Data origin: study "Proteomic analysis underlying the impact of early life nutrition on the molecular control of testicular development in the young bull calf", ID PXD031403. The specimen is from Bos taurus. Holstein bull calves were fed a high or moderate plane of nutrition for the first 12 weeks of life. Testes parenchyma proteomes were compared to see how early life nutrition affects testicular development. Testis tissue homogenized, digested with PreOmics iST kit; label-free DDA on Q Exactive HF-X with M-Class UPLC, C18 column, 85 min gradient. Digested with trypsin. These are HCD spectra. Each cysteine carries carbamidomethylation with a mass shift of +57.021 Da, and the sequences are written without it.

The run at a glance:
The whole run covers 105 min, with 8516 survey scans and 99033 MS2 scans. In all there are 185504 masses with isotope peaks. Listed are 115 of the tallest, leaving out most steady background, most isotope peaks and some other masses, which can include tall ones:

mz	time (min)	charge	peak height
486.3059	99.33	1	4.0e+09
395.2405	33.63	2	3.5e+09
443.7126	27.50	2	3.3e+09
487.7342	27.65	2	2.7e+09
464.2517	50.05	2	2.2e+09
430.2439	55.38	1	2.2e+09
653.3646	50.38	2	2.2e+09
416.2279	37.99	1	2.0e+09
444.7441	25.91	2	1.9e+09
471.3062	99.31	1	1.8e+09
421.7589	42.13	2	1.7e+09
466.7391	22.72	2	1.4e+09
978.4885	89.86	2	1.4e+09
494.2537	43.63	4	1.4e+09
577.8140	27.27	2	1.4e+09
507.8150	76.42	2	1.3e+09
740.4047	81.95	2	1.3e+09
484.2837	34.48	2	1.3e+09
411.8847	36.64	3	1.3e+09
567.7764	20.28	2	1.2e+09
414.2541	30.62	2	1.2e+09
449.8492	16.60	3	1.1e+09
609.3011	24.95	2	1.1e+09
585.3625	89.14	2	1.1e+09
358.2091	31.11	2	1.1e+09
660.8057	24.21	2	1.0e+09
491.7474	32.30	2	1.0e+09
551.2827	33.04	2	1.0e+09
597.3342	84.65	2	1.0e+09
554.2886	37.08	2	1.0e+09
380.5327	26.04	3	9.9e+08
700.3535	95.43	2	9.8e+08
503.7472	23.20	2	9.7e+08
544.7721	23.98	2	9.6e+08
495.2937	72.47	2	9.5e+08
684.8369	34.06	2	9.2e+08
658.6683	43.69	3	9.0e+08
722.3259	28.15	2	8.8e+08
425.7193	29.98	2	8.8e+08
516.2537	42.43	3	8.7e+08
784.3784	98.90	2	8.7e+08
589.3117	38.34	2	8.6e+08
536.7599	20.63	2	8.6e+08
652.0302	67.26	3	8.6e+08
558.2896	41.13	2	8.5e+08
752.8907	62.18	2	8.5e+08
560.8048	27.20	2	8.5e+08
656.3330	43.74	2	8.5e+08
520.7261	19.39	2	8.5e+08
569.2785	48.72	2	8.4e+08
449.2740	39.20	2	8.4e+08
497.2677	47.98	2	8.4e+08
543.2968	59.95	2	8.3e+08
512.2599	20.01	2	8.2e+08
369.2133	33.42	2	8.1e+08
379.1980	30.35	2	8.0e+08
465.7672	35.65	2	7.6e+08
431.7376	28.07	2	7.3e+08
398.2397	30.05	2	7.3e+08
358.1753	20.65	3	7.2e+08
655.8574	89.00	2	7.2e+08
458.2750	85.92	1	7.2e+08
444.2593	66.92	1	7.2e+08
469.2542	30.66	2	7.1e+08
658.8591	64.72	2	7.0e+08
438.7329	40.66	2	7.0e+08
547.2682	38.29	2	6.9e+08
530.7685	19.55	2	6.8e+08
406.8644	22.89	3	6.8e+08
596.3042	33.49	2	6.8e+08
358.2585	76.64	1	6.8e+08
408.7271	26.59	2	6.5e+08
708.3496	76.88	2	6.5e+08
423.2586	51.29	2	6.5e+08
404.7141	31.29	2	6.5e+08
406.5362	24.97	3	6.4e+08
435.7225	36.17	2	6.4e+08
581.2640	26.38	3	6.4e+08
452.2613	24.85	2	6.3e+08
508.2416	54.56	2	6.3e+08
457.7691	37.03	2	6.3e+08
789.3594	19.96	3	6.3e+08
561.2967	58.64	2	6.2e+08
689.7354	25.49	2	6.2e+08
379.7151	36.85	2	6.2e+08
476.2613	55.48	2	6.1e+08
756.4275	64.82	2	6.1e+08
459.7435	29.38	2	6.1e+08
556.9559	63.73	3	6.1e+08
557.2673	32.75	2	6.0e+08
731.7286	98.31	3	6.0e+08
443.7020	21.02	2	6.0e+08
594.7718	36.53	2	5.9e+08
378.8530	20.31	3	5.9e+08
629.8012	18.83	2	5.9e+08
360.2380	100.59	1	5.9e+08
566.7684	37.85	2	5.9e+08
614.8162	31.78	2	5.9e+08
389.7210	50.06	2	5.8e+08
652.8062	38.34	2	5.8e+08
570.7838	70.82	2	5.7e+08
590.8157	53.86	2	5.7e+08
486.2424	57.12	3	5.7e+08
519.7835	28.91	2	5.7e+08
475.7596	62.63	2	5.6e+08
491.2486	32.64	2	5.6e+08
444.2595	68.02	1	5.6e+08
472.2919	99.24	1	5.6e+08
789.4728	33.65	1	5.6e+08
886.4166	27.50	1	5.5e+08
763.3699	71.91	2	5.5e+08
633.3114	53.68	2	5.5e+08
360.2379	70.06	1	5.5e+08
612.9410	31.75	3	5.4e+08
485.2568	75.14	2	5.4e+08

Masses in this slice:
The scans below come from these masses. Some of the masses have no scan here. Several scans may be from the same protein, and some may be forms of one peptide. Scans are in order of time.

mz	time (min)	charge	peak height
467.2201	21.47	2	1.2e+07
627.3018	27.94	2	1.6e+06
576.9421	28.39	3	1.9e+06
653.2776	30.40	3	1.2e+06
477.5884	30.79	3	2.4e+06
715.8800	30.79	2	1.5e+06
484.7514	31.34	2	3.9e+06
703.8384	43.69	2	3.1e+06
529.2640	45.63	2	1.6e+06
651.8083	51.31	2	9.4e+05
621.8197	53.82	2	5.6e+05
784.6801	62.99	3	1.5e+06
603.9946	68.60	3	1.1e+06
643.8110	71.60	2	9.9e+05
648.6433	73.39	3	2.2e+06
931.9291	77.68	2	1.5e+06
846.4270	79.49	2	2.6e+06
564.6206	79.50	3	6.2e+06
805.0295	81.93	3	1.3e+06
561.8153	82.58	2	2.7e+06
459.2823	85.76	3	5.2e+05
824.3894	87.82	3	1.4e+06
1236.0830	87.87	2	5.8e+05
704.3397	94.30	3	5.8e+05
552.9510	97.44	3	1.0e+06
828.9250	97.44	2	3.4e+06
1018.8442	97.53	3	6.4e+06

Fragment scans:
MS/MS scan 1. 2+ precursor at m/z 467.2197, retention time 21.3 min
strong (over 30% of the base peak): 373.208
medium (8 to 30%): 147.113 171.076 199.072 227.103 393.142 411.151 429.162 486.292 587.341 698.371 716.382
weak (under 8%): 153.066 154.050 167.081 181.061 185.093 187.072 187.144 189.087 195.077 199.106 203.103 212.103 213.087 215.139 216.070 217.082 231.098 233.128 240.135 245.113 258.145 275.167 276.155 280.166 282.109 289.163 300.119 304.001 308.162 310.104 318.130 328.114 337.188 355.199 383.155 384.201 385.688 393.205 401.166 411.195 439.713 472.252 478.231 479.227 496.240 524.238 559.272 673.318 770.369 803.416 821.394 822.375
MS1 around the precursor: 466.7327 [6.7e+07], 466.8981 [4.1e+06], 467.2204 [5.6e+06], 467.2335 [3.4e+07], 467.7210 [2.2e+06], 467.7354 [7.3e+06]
Possible peptides:
- YPNPEEGK (high)
Protein: PGM2 protein (PGM2, A6QQ11)
Peaks accounted for: 147.113 -> y(1), 559.272 -> y(5), 673.318 -> y(6), 770.369 -> y(7), 385.688 -> y(7)++, 233.128 -> a(2)
Apparently also in the isolation window: ESETLPEK (2+, m/z 466.73): 217.082 -> b(2), 276.155 -> y(2), 373.208 -> y(3), 486.292 -> y(4), 587.341 -> y(5), 716.382 -> y(6), 803.416 -> y(7)

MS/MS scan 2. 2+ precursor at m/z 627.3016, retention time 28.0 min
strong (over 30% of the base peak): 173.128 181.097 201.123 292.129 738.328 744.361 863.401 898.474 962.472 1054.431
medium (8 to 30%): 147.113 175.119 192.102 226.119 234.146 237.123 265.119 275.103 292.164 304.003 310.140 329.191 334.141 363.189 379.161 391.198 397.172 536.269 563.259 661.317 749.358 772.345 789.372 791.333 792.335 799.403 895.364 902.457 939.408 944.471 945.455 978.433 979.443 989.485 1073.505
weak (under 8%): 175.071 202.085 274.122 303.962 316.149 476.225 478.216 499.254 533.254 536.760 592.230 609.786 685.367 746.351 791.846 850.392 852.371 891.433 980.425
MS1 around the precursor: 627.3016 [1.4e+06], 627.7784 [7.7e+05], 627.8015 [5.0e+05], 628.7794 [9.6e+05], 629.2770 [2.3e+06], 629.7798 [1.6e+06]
Possible peptides:
- YQVNSVSM(ox)GPR (very high)
Protein: Zona occludens protein 1 (TJP1, A0AAA9S4Y0)
Peaks accounted for: 175.119 -> y(1), 329.191 -> y(3), 476.225 -> y(4), 563.259 -> y(5), 749.358 -> y(7), 863.401 -> y(8), 962.472 -> y(9), 292.129 -> b(2), 391.198 -> b(3), 799.403 -> y(8)-CH4SO, 898.474 -> y(9)-CH4SO, 1073.505 -> y(10)-NH3, 536.760 -> y(10)-H2O++, 275.103 -> b(2)-NH3, 334.141 -> internal VSM(ox)
Apparently also in the isolation window: SIDSNPYDTDK (2+, m/z 627.78): 147.113 -> y(1), 201.123 -> b(2), 316.149 -> b(3), 363.189 -> y(3), 478.216 -> y(4), 738.328 -> y(6), 852.371 -> y(7), 939.408 -> y(8), 1054.431 -> y(9)

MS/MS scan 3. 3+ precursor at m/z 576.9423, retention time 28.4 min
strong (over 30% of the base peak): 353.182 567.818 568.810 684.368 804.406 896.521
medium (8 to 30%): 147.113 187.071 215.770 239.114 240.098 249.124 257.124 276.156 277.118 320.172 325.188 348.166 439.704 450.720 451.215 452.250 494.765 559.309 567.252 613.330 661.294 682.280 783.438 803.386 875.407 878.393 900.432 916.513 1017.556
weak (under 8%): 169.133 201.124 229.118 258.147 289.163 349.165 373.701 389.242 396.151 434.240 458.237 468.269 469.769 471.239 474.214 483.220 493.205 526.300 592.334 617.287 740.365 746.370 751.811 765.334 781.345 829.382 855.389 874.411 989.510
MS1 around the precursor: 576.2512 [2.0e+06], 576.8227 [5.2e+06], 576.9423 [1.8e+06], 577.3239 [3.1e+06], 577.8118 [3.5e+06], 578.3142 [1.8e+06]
Possible peptides:
- HEEPPAPAPGYDVHGR (high)
Protein: Zona occludens protein 1 (TJP1, A0AAA9S4Y0)
Peaks accounted for: 468.269 -> y(4), 803.386 -> y(7), 900.432 -> y(8), 450.720 -> y(8)++, 396.151 -> b(3), 493.205 -> b(4), 661.294 -> b(6), 829.382 -> b(8), 483.220 -> b(10)-H2O++, 239.114 -> a(2)
Apparently also in the isolation window: GESPVDYDGGR (2+, m/z 576.25): 187.071 -> b(2), 289.163 -> y(3), 567.252 -> y(5), 682.280 -> y(6), 781.345 -> y(7)

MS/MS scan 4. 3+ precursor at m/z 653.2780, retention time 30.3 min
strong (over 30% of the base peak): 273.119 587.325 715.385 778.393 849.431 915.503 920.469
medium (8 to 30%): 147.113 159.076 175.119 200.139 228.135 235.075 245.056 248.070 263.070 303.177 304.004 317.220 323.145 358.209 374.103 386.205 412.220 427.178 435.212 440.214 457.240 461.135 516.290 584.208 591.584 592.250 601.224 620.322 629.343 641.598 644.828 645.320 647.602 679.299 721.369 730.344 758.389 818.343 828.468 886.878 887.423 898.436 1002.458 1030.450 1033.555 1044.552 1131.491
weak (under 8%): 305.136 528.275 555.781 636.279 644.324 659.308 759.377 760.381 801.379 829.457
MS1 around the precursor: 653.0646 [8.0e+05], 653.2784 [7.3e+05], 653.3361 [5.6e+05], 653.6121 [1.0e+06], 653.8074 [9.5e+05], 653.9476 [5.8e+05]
Possible peptides:
- ANHYDPEEDEEYYRK (very high)
Protein: Zona occludens protein 1 (TJP1, A0AAA9S4Y0)
Peaks accounted for: 147.113 -> y(1), 629.343 -> y(4), 758.389 -> y(5), 887.423 -> y(6), 1002.458 -> y(7), 1131.491 -> y(8), 679.299 -> y(10)++, 818.343 -> y(12)++, 886.878 -> y(13)++, 591.584 -> y(13)+++, 323.145 -> b(3), 435.212 -> y(6)-H2O++, 305.136 -> b(3)-H2O, 584.208 -> b(5)-NH3, 647.602 -> parent-NH3+++

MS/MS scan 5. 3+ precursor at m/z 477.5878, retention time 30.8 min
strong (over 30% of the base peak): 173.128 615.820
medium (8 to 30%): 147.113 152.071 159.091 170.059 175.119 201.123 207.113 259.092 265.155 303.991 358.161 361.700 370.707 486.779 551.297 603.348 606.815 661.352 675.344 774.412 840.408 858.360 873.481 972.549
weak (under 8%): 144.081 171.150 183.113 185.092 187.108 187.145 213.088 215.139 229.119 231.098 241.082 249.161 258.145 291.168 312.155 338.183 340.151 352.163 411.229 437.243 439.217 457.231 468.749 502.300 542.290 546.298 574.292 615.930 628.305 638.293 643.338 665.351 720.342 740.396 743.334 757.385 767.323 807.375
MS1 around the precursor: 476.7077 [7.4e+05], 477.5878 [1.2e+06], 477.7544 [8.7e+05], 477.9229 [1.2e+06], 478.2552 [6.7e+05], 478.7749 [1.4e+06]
Possible peptides:
- TVEEVVVERNEK (very high)
Protein: Zona occludens protein 1 (TJP1, A0AAA9S4Y0)
Peaks accounted for: 147.113 -> y(1), 546.298 -> y(4), 675.344 -> y(5), 774.412 -> y(6), 873.481 -> y(7), 437.243 -> y(7)++, 972.549 -> y(8), 486.779 -> y(8)++, 551.297 -> y(9)++, 615.820 -> y(10)++, 665.351 -> y(11)++, 201.123 -> b(2), 258.145 -> y(2)-H2O, 757.385 -> y(6)-NH3, 542.290 -> y(9)-H2O++, 606.815 -> y(10)-H2O++, 183.113 -> b(2)-H2O, 312.155 -> b(3)-H2O, 173.128 -> a(2), 229.119 -> internal VE, 231.098 -> internal EE-CO, 241.082 -> internal EE-H2O, 259.092 -> internal EE, 340.151 -> internal VEE-H2O, 358.161 -> internal VEE, 457.231 -> internal VEEV

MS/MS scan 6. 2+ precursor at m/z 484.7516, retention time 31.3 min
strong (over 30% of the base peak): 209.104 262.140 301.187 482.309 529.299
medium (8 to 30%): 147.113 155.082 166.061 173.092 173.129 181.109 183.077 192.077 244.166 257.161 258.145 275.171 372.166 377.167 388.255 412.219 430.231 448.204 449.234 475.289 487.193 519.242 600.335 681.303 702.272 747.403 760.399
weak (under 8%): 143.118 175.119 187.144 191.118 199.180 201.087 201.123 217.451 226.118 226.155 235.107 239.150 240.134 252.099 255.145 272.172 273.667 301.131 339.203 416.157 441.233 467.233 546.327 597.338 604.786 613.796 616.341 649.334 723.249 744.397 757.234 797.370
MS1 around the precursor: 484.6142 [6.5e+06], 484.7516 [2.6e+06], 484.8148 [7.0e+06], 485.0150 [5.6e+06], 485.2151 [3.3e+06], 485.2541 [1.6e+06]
Possible peptides:
- AHYDPLPR (very high)
Protein: Zona occludens protein 1 (TJP1, A0AAA9S4Y0)
Peaks accounted for: 175.119 -> y(1), 272.172 -> y(2), 482.309 -> y(4), 597.338 -> y(5), 760.399 -> y(6), 449.234 -> y(7)++, 209.104 -> b(2), 372.166 -> b(3), 487.193 -> b(4), 255.145 -> y(2)-NH3, 181.109 -> a(2), 416.157 -> internal HYD

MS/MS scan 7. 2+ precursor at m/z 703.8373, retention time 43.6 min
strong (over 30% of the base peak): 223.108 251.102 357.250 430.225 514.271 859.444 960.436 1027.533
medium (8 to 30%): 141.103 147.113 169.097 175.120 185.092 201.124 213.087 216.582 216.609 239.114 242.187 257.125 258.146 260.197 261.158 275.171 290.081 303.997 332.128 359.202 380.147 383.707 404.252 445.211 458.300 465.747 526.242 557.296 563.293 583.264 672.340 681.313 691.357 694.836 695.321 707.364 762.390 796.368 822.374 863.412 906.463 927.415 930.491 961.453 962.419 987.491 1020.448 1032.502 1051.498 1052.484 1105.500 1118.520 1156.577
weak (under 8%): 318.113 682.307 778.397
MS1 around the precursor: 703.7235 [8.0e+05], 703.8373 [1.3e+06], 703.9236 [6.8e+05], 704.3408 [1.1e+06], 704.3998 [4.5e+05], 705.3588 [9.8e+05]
Possible peptides:
- SYEPAPAQGFPSR (very high)
Protein: Zona occludens protein 1 (TJP1, A0AAA9S4Y0)
Peaks accounted for: 175.120 -> y(1), 359.202 -> y(3), 563.293 -> y(5), 691.357 -> y(6), 762.390 -> y(7), 859.444 -> y(8), 430.225 -> y(8)++, 930.491 -> y(9), 465.747 -> y(9)++, 1027.533 -> y(10), 514.271 -> y(10)++, 1156.577 -> y(11), 251.102 -> b(2), 380.147 -> b(3), 223.108 -> a(2), 694.836 -> parent-H2O++, 695.321 -> parent-NH3++, 141.103 -> internal PA-CO, 169.097 -> internal PA, 185.092 -> internal PS, 257.125 -> internal AQG

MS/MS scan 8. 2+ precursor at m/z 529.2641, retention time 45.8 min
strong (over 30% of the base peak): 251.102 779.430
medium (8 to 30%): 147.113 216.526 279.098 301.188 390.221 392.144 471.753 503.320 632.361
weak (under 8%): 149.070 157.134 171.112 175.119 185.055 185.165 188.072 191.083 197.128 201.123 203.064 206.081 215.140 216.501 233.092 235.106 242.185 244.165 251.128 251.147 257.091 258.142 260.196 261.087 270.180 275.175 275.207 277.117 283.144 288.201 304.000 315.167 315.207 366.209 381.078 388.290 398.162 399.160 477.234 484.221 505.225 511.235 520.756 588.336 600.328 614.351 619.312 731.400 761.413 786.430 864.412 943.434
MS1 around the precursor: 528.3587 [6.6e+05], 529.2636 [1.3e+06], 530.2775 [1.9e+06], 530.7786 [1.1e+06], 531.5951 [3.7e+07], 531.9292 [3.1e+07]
Possible peptides:
- DYFEDLKK (very high)
Protein: PGM2 protein (PGM2, A6QQ11)
Peaks accounted for: 147.113 -> y(1), 275.207 -> y(2), 388.290 -> y(3), 503.320 -> y(4), 632.361 -> y(5), 779.430 -> y(6), 390.221 -> y(6)++, 471.753 -> y(7)++, 279.098 -> b(2), 614.351 -> y(5)-H2O, 761.413 -> y(6)-H2O, 261.087 -> b(2)-H2O, 251.102 -> a(2), 520.756 -> parent-NH3++, 242.185 -> internal LK, 277.117 -> internal FE, 392.144 -> internal FED

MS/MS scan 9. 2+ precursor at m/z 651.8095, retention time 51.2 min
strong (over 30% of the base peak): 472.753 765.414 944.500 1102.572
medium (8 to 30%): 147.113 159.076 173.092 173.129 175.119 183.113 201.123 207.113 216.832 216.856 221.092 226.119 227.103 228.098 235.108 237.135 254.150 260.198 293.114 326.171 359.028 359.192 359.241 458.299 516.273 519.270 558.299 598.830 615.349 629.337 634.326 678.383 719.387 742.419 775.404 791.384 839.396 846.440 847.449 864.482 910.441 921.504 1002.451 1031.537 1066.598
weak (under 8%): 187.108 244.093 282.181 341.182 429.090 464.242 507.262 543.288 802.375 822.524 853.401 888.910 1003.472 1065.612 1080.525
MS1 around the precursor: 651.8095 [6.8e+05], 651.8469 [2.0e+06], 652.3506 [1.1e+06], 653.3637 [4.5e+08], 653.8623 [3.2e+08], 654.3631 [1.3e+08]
Possible peptides:
- ASSFADM(ox)M(ox)GILK (high)
Protein: Mitochondrial fission regulator 1-like (MTFR1L, Q3ZBW7)
Peaks accounted for: 147.113 -> y(1), 260.198 -> y(2), 839.396 -> y(7), 910.441 -> y(8), 159.076 -> b(2), 775.404 -> y(7)-CH4SO, 846.440 -> y(8)-CH4SO, 228.098 -> b(3)-H2O
Apparently also in the isolation window: VTASPQSLCALR (2+, m/z 651.85): 175.119 -> y(1), 201.123 -> b(2), 359.192 -> b(4), 359.241 -> y(3), 519.270 -> y(4), 719.387 -> y(6), 847.449 -> y(7), 944.500 -> y(8), 1031.537 -> y(9), 1102.572 -> y(10)

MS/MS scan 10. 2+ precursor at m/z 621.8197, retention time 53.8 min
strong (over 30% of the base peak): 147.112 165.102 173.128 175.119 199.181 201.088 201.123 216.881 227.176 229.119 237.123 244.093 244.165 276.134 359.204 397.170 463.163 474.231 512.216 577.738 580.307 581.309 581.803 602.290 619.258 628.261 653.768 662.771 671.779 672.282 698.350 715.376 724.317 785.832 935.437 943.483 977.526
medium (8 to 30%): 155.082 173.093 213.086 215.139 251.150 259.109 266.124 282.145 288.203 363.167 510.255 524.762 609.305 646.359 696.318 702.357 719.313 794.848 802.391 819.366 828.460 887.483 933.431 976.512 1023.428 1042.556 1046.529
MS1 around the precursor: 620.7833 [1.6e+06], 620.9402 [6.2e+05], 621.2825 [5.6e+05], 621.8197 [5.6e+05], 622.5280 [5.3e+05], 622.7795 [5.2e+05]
Possible peptides:
- EAVDLLQDPSR (very high)
Protein: Leucine rich repeats and calponin homology domain containing 1 (LRCH1, F1MDS5)
Peaks accounted for: 175.119 -> y(1), 359.204 -> y(3), 474.231 -> y(4), 602.290 -> y(5), 715.376 -> y(6), 828.460 -> y(7), 943.483 -> y(8), 1042.556 -> y(9), 201.088 -> b(2), 698.350 -> y(6)-NH3, 282.145 -> b(3)-H2O, 397.170 -> b(4)-H2O, 510.255 -> b(5)-H2O, 173.093 -> a(2)

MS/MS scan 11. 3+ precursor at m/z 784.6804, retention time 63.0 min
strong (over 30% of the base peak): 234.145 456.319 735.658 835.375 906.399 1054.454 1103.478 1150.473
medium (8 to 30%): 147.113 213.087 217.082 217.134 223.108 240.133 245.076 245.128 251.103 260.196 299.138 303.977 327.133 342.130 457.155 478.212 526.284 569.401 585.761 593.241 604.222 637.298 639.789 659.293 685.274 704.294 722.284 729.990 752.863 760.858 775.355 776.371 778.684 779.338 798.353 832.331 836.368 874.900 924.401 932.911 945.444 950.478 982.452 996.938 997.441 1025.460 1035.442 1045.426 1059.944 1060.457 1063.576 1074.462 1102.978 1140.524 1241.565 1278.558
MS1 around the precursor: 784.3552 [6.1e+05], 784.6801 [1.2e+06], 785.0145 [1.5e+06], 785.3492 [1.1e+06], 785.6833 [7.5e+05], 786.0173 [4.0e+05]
Possible peptides:
- FPDEDEVLEKDEALEDEDSK (very high)
Protein: Eukaryotic translation initiation factor 2 subunit 2 (EIF2S2, Q5E9D0)
Peaks accounted for: 147.113 -> y(1), 234.145 -> y(2), 478.212 -> y(4), 593.241 -> y(5), 722.284 -> y(6), 835.375 -> y(7), 906.399 -> y(8), 1035.442 -> y(9), 1150.473 -> y(10), 1278.558 -> y(11), 639.789 -> y(11)++, 760.858 -> y(13)++, 874.900 -> y(15)++, 996.938 -> y(17)++, 1054.454 -> y(18)++, 1102.978 -> y(19)++, 735.658 -> y(19)+++, 245.128 -> b(2), 604.222 -> b(5), 832.331 -> b(7), 1074.462 -> b(9), 659.293 -> b(11)++, 1059.944 -> b(18)++, 217.134 -> a(2), 778.684 -> parent-H2O+++, 213.087 -> internal PD, 217.082 -> internal DE-CO, 245.076 -> internal DE, 342.130 -> internal PDE, 457.155 -> internal PDED, 997.441 -> y(17)++ M+1, 1103.478 -> y(19)++ M+1

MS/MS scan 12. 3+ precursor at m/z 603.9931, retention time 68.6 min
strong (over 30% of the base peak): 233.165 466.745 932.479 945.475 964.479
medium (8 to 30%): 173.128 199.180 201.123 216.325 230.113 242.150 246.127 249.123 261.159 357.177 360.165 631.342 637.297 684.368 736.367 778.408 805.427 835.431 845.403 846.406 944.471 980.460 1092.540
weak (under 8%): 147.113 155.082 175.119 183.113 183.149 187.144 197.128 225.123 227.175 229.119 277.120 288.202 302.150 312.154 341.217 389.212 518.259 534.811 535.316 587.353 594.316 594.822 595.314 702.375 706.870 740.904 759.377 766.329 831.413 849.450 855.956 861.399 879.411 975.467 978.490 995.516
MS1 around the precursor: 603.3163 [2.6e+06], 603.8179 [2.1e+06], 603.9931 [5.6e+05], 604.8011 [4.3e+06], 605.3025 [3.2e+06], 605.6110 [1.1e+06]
Possible peptides:
- VTEIPSDLPRDAVELR (high)
Protein: Follicle-stimulating hormone receptor (FSHR, P35376)
Peaks accounted for: 175.119 -> y(1), 288.202 -> y(2), 587.353 -> y(5), 702.375 -> y(6), 534.811 -> y(9)++, 684.368 -> y(12)++, 740.904 -> y(13)++, 805.427 -> y(14)++, 855.956 -> y(15)++, 201.123 -> b(2), 183.113 -> b(2)-H2O, 312.154 -> b(3)-H2O, 173.128 -> a(2), 535.316 -> y(9)++ M+1
Apparently also in the isolation window: EFPGFLENQK (2+, m/z 604.80): 147.113 -> y(1), 277.120 -> b(2), 389.212 -> y(3), 518.259 -> y(4), 631.342 -> y(5), 778.408 -> y(6), 835.431 -> y(7), 932.479 -> y(8)

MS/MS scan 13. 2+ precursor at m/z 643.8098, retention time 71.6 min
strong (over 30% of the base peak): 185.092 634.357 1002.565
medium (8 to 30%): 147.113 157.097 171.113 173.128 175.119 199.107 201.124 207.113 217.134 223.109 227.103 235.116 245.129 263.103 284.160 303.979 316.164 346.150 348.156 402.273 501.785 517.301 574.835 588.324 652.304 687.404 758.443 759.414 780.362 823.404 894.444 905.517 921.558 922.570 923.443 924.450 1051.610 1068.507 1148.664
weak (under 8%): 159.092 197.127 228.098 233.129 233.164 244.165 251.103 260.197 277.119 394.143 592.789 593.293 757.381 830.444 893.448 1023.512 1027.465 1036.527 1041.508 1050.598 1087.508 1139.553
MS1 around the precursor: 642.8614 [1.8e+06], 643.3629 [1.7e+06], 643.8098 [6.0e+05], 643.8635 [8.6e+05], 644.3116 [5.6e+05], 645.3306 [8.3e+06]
Possible peptides:
- ASSFADM(ox)MGILK (low)
- ASSFADMM(ox)GILK (low)
Protein: Mitochondrial fission regulator 1-like (MTFR1L, Q3ZBW7)
Peaks accounted for under the best match: 147.113 -> y(1), 260.197 -> y(2), 823.404 -> y(7), 894.444 -> y(8), 1041.508 -> y(9), 830.444 -> y(8)-CH4SO, 1023.512 -> y(9)-H2O, 228.098 -> b(3)-H2O
Apparently also in the isolation window: DFMIQGGDFTR (2+, m/z 643.80): 175.119 -> y(1), 263.103 -> b(2), 394.143 -> b(3), 652.304 -> y(6), 780.362 -> y(7), 893.448 -> y(8)

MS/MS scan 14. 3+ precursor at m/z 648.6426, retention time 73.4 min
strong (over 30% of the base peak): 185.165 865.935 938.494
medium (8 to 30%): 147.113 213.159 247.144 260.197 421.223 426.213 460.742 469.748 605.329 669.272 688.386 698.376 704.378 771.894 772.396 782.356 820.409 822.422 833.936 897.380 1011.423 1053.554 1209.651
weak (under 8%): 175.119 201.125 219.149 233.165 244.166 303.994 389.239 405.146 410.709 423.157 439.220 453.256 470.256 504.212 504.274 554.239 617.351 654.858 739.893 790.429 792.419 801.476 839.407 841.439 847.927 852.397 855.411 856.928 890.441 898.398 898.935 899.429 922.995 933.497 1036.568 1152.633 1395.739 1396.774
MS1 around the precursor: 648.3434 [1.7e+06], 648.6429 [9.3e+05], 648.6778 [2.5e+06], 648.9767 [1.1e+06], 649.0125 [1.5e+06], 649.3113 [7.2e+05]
Possible peptides:
- FSNRPFALNDLDDYEK (very high)
Protein: Tubulin tyrosine ligase like 12 (TTLL12, Q08E58)
Peaks accounted for: 147.113 -> y(1), 439.220 -> y(3), 554.239 -> y(4), 669.272 -> y(5), 782.356 -> y(6), 897.380 -> y(7), 1011.423 -> y(8), 855.411 -> y(14)++, 898.935 -> y(15)++, 820.409 -> b(7), 410.709 -> b(7)++, 933.497 -> b(8), 792.419 -> a(7)
Apparently also in the isolation window: VISTM(ox)SVGVDHLALDEIK (3+, m/z 648.34): 213.159 -> b(2), 260.197 -> y(2), 389.239 -> y(3), 617.351 -> y(5), 688.386 -> y(6), 801.476 -> y(7), 1053.554 -> y(9), 1209.651 -> y(11), 1395.739 -> y(13)

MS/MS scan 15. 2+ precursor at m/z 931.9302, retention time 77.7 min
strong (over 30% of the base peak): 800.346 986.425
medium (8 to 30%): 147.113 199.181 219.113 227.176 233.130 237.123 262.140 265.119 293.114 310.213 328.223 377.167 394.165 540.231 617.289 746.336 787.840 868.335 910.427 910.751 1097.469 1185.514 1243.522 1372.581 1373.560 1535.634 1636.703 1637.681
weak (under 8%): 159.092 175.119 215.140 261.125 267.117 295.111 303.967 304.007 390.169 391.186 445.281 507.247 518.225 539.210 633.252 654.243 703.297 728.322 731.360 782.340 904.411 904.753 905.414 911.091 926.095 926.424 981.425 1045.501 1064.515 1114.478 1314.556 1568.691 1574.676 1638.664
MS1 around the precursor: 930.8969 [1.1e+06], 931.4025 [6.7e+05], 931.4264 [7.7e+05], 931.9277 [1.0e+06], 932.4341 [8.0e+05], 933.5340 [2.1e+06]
Possible peptides:
- LLTYEEQWPYYDDK (very high)
Protein: Zona occludens protein 1 (TJP1, A0AAA9S4Y0)
Peaks accounted for: 147.113 -> y(1), 262.140 -> y(2), 377.167 -> y(3), 540.231 -> y(4), 703.297 -> y(5), 800.346 -> y(6), 986.425 -> y(7), 1114.478 -> y(8), 1243.522 -> y(9), 1372.581 -> y(10), 1535.634 -> y(11), 227.176 -> b(2), 328.223 -> b(3), 782.340 -> y(6)-H2O, 1097.469 -> y(8)-NH3, 310.213 -> b(3)-H2O, 731.360 -> b(6)-H2O, 1045.501 -> b(8)-H2O, 199.181 -> a(2), 215.140 -> internal LT, 233.130 -> internal PY-CO, 237.123 -> internal TY-CO, 261.125 -> internal PY, 265.119 -> internal TY, 293.114 -> internal YE, 507.247 -> internal LTYE, 539.210 -> internal PYYD, 654.243 -> internal PYYDD, 159.092 -> imm(W)

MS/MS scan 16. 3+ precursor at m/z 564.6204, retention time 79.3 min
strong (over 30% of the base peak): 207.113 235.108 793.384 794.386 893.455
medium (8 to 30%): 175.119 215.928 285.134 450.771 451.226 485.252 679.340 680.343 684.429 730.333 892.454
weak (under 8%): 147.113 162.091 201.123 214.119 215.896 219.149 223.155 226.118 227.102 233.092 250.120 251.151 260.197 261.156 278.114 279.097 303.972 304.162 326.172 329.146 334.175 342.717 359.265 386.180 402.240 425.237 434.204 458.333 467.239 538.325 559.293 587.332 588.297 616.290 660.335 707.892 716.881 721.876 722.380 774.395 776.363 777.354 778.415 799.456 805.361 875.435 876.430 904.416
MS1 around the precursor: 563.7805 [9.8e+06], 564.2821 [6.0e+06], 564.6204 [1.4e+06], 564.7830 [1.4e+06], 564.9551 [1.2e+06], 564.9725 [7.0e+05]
Possible peptides:
- HFTVMNYDPEVVLK (high)
Protein: Tubulin tyrosine ligase like 12 (TTLL12, Q08E58)
Peaks accounted for: 147.113 -> y(1), 260.197 -> y(2), 359.265 -> y(3), 458.333 -> y(4), 684.429 -> y(6), 342.717 -> y(6)++, 799.456 -> y(7), 285.134 -> b(2), 386.180 -> b(3), 485.252 -> b(4), 616.290 -> b(5), 730.333 -> b(6), 467.239 -> b(4)-H2O, 588.297 -> a(5)

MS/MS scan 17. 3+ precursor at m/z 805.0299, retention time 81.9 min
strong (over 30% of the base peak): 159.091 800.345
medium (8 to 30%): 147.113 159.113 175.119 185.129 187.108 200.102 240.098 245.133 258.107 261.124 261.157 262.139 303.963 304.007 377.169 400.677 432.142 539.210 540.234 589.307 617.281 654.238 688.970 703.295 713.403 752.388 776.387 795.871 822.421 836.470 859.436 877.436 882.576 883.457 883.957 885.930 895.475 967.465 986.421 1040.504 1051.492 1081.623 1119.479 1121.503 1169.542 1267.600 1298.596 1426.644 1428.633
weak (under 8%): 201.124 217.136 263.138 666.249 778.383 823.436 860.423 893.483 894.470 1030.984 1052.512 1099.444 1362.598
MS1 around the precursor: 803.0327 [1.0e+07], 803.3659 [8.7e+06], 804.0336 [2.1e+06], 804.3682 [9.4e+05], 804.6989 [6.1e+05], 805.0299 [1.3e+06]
Possible peptides:
- YDDRLLTYEEQWPYYDDK via the M+1 peak (very high)
Protein: Zona occludens protein 1 (TJP1, A0AAA9S4Y0)
Peaks accounted for: 147.113 -> y(1), 262.139 -> y(2), 377.169 -> y(3), 540.234 -> y(4), 703.295 -> y(5), 800.345 -> y(6), 400.677 -> y(6)++, 986.421 -> y(7), 776.387 -> b(6), 877.436 -> b(7), 1040.504 -> b(8), 1169.542 -> b(9), 1298.596 -> b(10), 1426.644 -> b(11), 859.436 -> b(7)-H2O, 860.423 -> b(7)-NH3, 240.098 -> internal EQ-H2O, 258.107 -> internal EQ, 261.124 -> internal PY, 539.210 -> internal PYYD, 654.238 -> internal PYYDD, 159.091 -> imm(W)

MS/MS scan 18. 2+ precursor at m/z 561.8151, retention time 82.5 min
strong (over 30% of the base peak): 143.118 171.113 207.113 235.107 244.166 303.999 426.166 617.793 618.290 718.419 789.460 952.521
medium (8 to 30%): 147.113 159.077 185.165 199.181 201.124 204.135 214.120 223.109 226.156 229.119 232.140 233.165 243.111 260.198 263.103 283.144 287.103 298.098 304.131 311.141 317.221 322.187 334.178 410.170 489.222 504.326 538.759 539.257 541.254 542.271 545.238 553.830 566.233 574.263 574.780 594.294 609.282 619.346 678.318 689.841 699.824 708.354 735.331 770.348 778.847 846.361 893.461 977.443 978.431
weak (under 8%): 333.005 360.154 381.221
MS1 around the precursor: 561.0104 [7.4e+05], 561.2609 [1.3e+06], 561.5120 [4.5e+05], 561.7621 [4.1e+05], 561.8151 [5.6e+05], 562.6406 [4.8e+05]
Possible peptides:
- AVYAVDLMLK (very high)
Protein: Tubulin tyrosine ligase like 12 (TTLL12, Q08E58)
Peaks accounted for: 147.113 -> y(1), 260.198 -> y(2), 504.326 -> y(4), 619.346 -> y(5), 718.419 -> y(6), 789.460 -> y(7), 952.521 -> y(8), 171.113 -> b(2), 334.178 -> b(3), 143.118 -> a(2)
Apparently also in the isolation window: YFDFLSAYSAVNQGHCHPK (4+, m/z 561.01): 244.166 -> y(2), 311.141 -> b(2), 426.166 -> b(3), 541.254 -> y(4), 678.318 -> y(5), 977.443 -> y(8)

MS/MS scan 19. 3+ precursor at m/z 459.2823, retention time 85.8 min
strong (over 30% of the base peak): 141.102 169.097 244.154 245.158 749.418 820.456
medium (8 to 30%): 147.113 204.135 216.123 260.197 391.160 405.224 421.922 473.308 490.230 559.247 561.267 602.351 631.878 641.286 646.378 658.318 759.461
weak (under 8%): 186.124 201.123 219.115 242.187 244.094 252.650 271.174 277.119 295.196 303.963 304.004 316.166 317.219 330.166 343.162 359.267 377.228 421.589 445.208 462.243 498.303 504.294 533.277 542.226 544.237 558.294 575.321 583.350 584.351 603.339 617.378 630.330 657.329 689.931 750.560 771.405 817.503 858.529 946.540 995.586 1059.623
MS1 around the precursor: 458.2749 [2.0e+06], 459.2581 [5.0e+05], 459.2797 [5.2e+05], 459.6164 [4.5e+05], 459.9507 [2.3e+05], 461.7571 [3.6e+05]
Possible peptides:
- IPGIHVLSLEIGK (high)
Protein: Palmitoyl-protein thioesterase 1 (PPT1, P45478)
Peaks accounted for: 147.113 -> y(1), 204.135 -> y(2), 317.219 -> y(3), 646.378 -> y(6), 759.461 -> y(7), 858.529 -> y(8), 995.586 -> y(9), 498.303 -> y(9)++, 583.350 -> y(11)++, 631.878 -> y(12)++, 421.589 -> y(12)+++, 617.378 -> b(6), 1059.623 -> b(10), 186.124 -> y(2)-H2O, 271.174 -> y(5)-H2O++, 421.922 -> y(12)+++ M+1

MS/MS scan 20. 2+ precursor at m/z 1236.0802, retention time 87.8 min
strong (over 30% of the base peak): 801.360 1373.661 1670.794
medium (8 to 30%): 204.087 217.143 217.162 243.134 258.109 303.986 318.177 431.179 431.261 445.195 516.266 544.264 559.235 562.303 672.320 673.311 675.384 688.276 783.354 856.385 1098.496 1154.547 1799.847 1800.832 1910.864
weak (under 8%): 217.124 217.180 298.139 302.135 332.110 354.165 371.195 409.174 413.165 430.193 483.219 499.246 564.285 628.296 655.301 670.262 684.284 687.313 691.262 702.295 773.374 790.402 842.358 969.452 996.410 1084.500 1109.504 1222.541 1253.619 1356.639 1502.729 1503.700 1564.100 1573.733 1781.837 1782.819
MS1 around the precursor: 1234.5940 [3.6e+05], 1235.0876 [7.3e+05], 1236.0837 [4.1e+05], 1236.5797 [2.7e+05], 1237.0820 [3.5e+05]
Possible peptides:
- IESDVQEPAEPEEDLDIMLGNK (very high)
Protein: Eukaryotic translation initiation factor 2 subunit 2 (EIF2S2, Q5E9D0)
Peaks accounted for: 318.177 -> y(3), 431.261 -> y(4), 562.303 -> y(5), 675.384 -> y(6), 790.402 -> y(7), 1373.661 -> y(12), 1573.733 -> y(14), 1670.794 -> y(15), 1799.847 -> y(16), 243.134 -> b(2), 445.195 -> b(4), 544.264 -> b(5), 672.320 -> b(6), 801.360 -> b(7), 969.452 -> b(9), 1098.496 -> b(10), 773.374 -> y(7)-NH3, 1356.639 -> y(12)-NH3, 1781.837 -> y(16)-H2O, 1782.819 -> y(16)-NH3, 1910.864 -> y(17)-NH3, 655.301 -> b(6)-NH3, 783.354 -> b(7)-H2O, 516.266 -> a(5), 258.109 -> internal QE, 298.139 -> internal EPA, 302.135 -> internal SDV, 332.110 -> internal ESD, 430.193 -> internal SDVQ, 431.179 -> internal ESDV

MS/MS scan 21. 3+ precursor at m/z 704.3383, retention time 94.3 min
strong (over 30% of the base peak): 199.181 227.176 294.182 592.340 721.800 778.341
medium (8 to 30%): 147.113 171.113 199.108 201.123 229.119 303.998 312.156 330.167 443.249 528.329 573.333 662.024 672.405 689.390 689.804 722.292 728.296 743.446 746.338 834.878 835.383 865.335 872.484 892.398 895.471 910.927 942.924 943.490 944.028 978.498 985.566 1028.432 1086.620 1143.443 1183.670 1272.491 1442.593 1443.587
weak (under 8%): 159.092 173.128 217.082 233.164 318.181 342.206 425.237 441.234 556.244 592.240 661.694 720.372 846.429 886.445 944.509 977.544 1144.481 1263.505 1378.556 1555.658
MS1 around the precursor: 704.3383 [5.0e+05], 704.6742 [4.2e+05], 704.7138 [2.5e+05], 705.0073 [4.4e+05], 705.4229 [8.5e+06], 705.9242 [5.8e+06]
Possible peptides:
- LLTDILGIEDYHGDM(ox)DFK (very high)
Protein: Polyribonucleotide nucleotidyltransferase 1, mitochondrial (PNPT1, A0AAA9T7E7)
Peaks accounted for: 147.113 -> y(1), 294.182 -> y(2), 556.244 -> y(4), 728.296 -> y(6), 1143.443 -> y(9), 1272.491 -> y(10), 1442.593 -> y(12), 721.800 -> y(12)++, 778.341 -> y(13)++, 834.878 -> y(14)++, 892.398 -> y(15)++, 942.924 -> y(16)++, 227.176 -> b(2), 443.249 -> b(4), 689.804 -> y(12)-CH4SO++, 746.338 -> y(13)-CH4SO++, 910.927 -> y(16)-CH4SO++, 425.237 -> b(4)-H2O, 199.181 -> a(2), 312.156 -> internal LTD-H2O, 330.167 -> internal LTD, 342.206 -> internal DIL, 835.383 -> y(14)++ M+1, 1443.587 -> y(12) M+1

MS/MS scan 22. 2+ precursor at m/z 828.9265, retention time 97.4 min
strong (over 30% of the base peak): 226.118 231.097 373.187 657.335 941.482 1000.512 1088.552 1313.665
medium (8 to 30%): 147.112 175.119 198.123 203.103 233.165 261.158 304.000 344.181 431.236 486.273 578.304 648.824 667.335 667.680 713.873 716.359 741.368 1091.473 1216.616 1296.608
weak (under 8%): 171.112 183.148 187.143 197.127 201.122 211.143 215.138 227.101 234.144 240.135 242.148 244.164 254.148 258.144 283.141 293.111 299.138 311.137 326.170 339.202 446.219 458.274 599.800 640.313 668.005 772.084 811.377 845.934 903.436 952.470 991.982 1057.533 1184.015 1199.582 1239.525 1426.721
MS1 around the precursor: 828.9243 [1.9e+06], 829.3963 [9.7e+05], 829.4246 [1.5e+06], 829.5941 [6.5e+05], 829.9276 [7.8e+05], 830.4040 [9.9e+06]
Possible peptides:
- TELPQFISYFQQR (very high)
Protein: Tubulin tyrosine ligase like 12 (TTLL12, Q08E58)
Peaks accounted for: 175.119 -> y(1), 431.236 -> y(3), 578.304 -> y(4), 741.368 -> y(5), 941.482 -> y(7), 1088.552 -> y(8), 1216.616 -> y(9), 1313.665 -> y(10), 657.335 -> y(10)++, 713.873 -> y(11)++, 231.097 -> b(2), 344.181 -> b(3), 716.359 -> b(6), 811.377 -> y(6)-NH3, 1199.582 -> y(9)-NH3, 599.800 -> y(9)-H2O++, 648.824 -> y(10)-NH3++, 326.170 -> b(3)-H2O, 203.103 -> a(2), 183.148 -> internal LP-CO, 198.123 -> internal PQ-CO, 201.122 -> internal IS, 211.143 -> internal LP, 226.118 -> internal PQ, 233.165 -> internal FI-CO, 261.158 -> internal FI, 311.137 -> internal YF, 339.202 -> internal LPQ, 373.187 -> internal PQF, 486.273 -> internal LPQF

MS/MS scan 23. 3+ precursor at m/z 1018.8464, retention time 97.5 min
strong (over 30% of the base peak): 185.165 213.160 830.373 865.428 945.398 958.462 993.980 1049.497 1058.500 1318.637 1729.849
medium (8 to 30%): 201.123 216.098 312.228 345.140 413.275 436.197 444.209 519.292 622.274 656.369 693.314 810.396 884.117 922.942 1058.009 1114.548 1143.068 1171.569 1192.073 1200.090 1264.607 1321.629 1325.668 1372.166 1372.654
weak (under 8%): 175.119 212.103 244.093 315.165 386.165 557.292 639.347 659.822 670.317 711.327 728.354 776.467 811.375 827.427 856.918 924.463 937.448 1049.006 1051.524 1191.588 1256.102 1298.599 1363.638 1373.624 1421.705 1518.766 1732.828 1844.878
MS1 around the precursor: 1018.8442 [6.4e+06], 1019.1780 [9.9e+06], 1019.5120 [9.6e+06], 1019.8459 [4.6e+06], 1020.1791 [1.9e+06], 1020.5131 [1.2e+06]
Possible peptides:
- VIVTNENGLQAADPNSIFLIDHAWTCR (very high)
Protein: Tubulin tyrosine ligase like 12 (TTLL12, Q08E58)
Peaks accounted for: 175.119 -> y(1), 436.197 -> y(3), 622.274 -> y(4), 693.314 -> y(5), 830.373 -> y(6), 945.398 -> y(7), 1171.569 -> y(9), 1318.637 -> y(10), 659.822 -> y(10)++, 1518.766 -> y(12), 1729.849 -> y(14), 865.428 -> y(14)++, 1844.878 -> y(15), 922.942 -> y(15)++, 958.462 -> y(16)++, 993.980 -> y(17)++, 1058.009 -> y(18)++, 1114.548 -> y(19)++, 1143.068 -> y(20)++, 1200.090 -> y(21)++, 1264.607 -> y(22)++, 1321.629 -> y(23)++, 213.160 -> b(2), 312.228 -> b(3), 413.275 -> b(4), 656.369 -> b(6), 827.427 -> b(8), 1325.668 -> b(13), 856.918 -> y(14)-NH3++, 1049.006 -> y(18)-H2O++, 1049.497 -> y(18)-NH3++, 1256.102 -> y(22)-NH3++, 1363.638 -> y(24)-NH3++, 810.396 -> b(8)-NH3, 185.165 -> a(2), 201.123 -> internal VT, 212.103 -> internal PN, 216.098 -> internal TN, 244.093 -> internal NE, 315.165 -> internal VTN, 345.140 -> internal TNE, 386.165 -> internal QAAD, 444.209 -> internal VTNE

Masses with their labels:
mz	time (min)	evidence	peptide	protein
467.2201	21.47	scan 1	YPNPEEGK	PGM2
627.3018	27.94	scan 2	YQVNSVSM(ox)GPR	TJP1
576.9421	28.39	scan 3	HEEPPAPAPGYDVHGR	TJP1
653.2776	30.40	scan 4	ANHYDPEEDEEYYRK	TJP1
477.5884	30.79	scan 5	TVEEVVVERNEK	TJP1
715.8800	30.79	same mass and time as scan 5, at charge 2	TVEEVVVERNEK	TJP1
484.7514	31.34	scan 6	AHYDPLPR	TJP1
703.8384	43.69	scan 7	SYEPAPAQGFPSR	TJP1
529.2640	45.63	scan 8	DYFEDLKK	PGM2
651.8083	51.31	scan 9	ASSFADM(ox)M(ox)GILK	MTFR1L
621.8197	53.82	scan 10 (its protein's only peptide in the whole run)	EAVDLLQDPSR	LRCH1 (rests on one peptide)
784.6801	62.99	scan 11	FPDEDEVLEKDEALEDEDSK	EIF2S2
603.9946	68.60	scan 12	VTEIPSDLPRDAVELR	FSHR
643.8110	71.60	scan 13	ASSFADM(ox)MGILK (site uncertain)	MTFR1L
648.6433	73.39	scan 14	FSNRPFALNDLDDYEK	TTLL12
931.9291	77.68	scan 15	LLTYEEQWPYYDDK	TJP1
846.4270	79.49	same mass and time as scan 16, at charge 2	HFTVMNYDPEVVLK	TTLL12
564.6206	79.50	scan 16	HFTVMNYDPEVVLK	TTLL12
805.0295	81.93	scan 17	YDDRLLTYEEQWPYYDDK via the M+1 peak	TJP1
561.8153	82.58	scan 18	AVYAVDLMLK	TTLL12
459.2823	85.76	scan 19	IPGIHVLSLEIGK	PPT1
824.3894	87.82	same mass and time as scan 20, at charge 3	IESDVQEPAEPEEDLDIMLGNK	EIF2S2
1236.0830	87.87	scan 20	IESDVQEPAEPEEDLDIMLGNK	EIF2S2
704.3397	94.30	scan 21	LLTDILGIEDYHGDM(ox)DFK	PNPT1
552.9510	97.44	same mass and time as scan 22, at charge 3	TELPQFISYFQQR	TTLL12
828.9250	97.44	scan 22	TELPQFISYFQQR	TTLL12
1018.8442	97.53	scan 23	VIVTNENGLQAADPNSIFLIDHAWTCR	TTLL12

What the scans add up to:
- Scans 1 and 8: 2 peptides of PGM2 protein (PGM2, A6QQ11). These scans cover residues 243-250 and 308-315 of its 627 residues.
- Scans 2, 3, 4, 5, 6, 7, 15 and 17: 8 peptides of Zona occludens protein 1 (TJP1, A0AAA9S4Y0). These scans cover residues 458-469, 1172-1189, 1226-1233, 1239-1254, 1283-1295, 1430-1444 and 1689-1699 of its 1855 residues.
- Scans 11 and 20: 2 peptides of Eukaryotic translation initiation factor 2 subunit 2 (EIF2S2, Q5E9D0). These scans cover residues 103-124 and 133-152 of its 333 residues.
- Scans 14, 16, 18, 22 and 23: 5 peptides of Tubulin tyrosine ligase like 12 (TTLL12, Q08E58). These scans cover residues 112-138, 406-418, 506-535 and 590-599 of its 655 residues.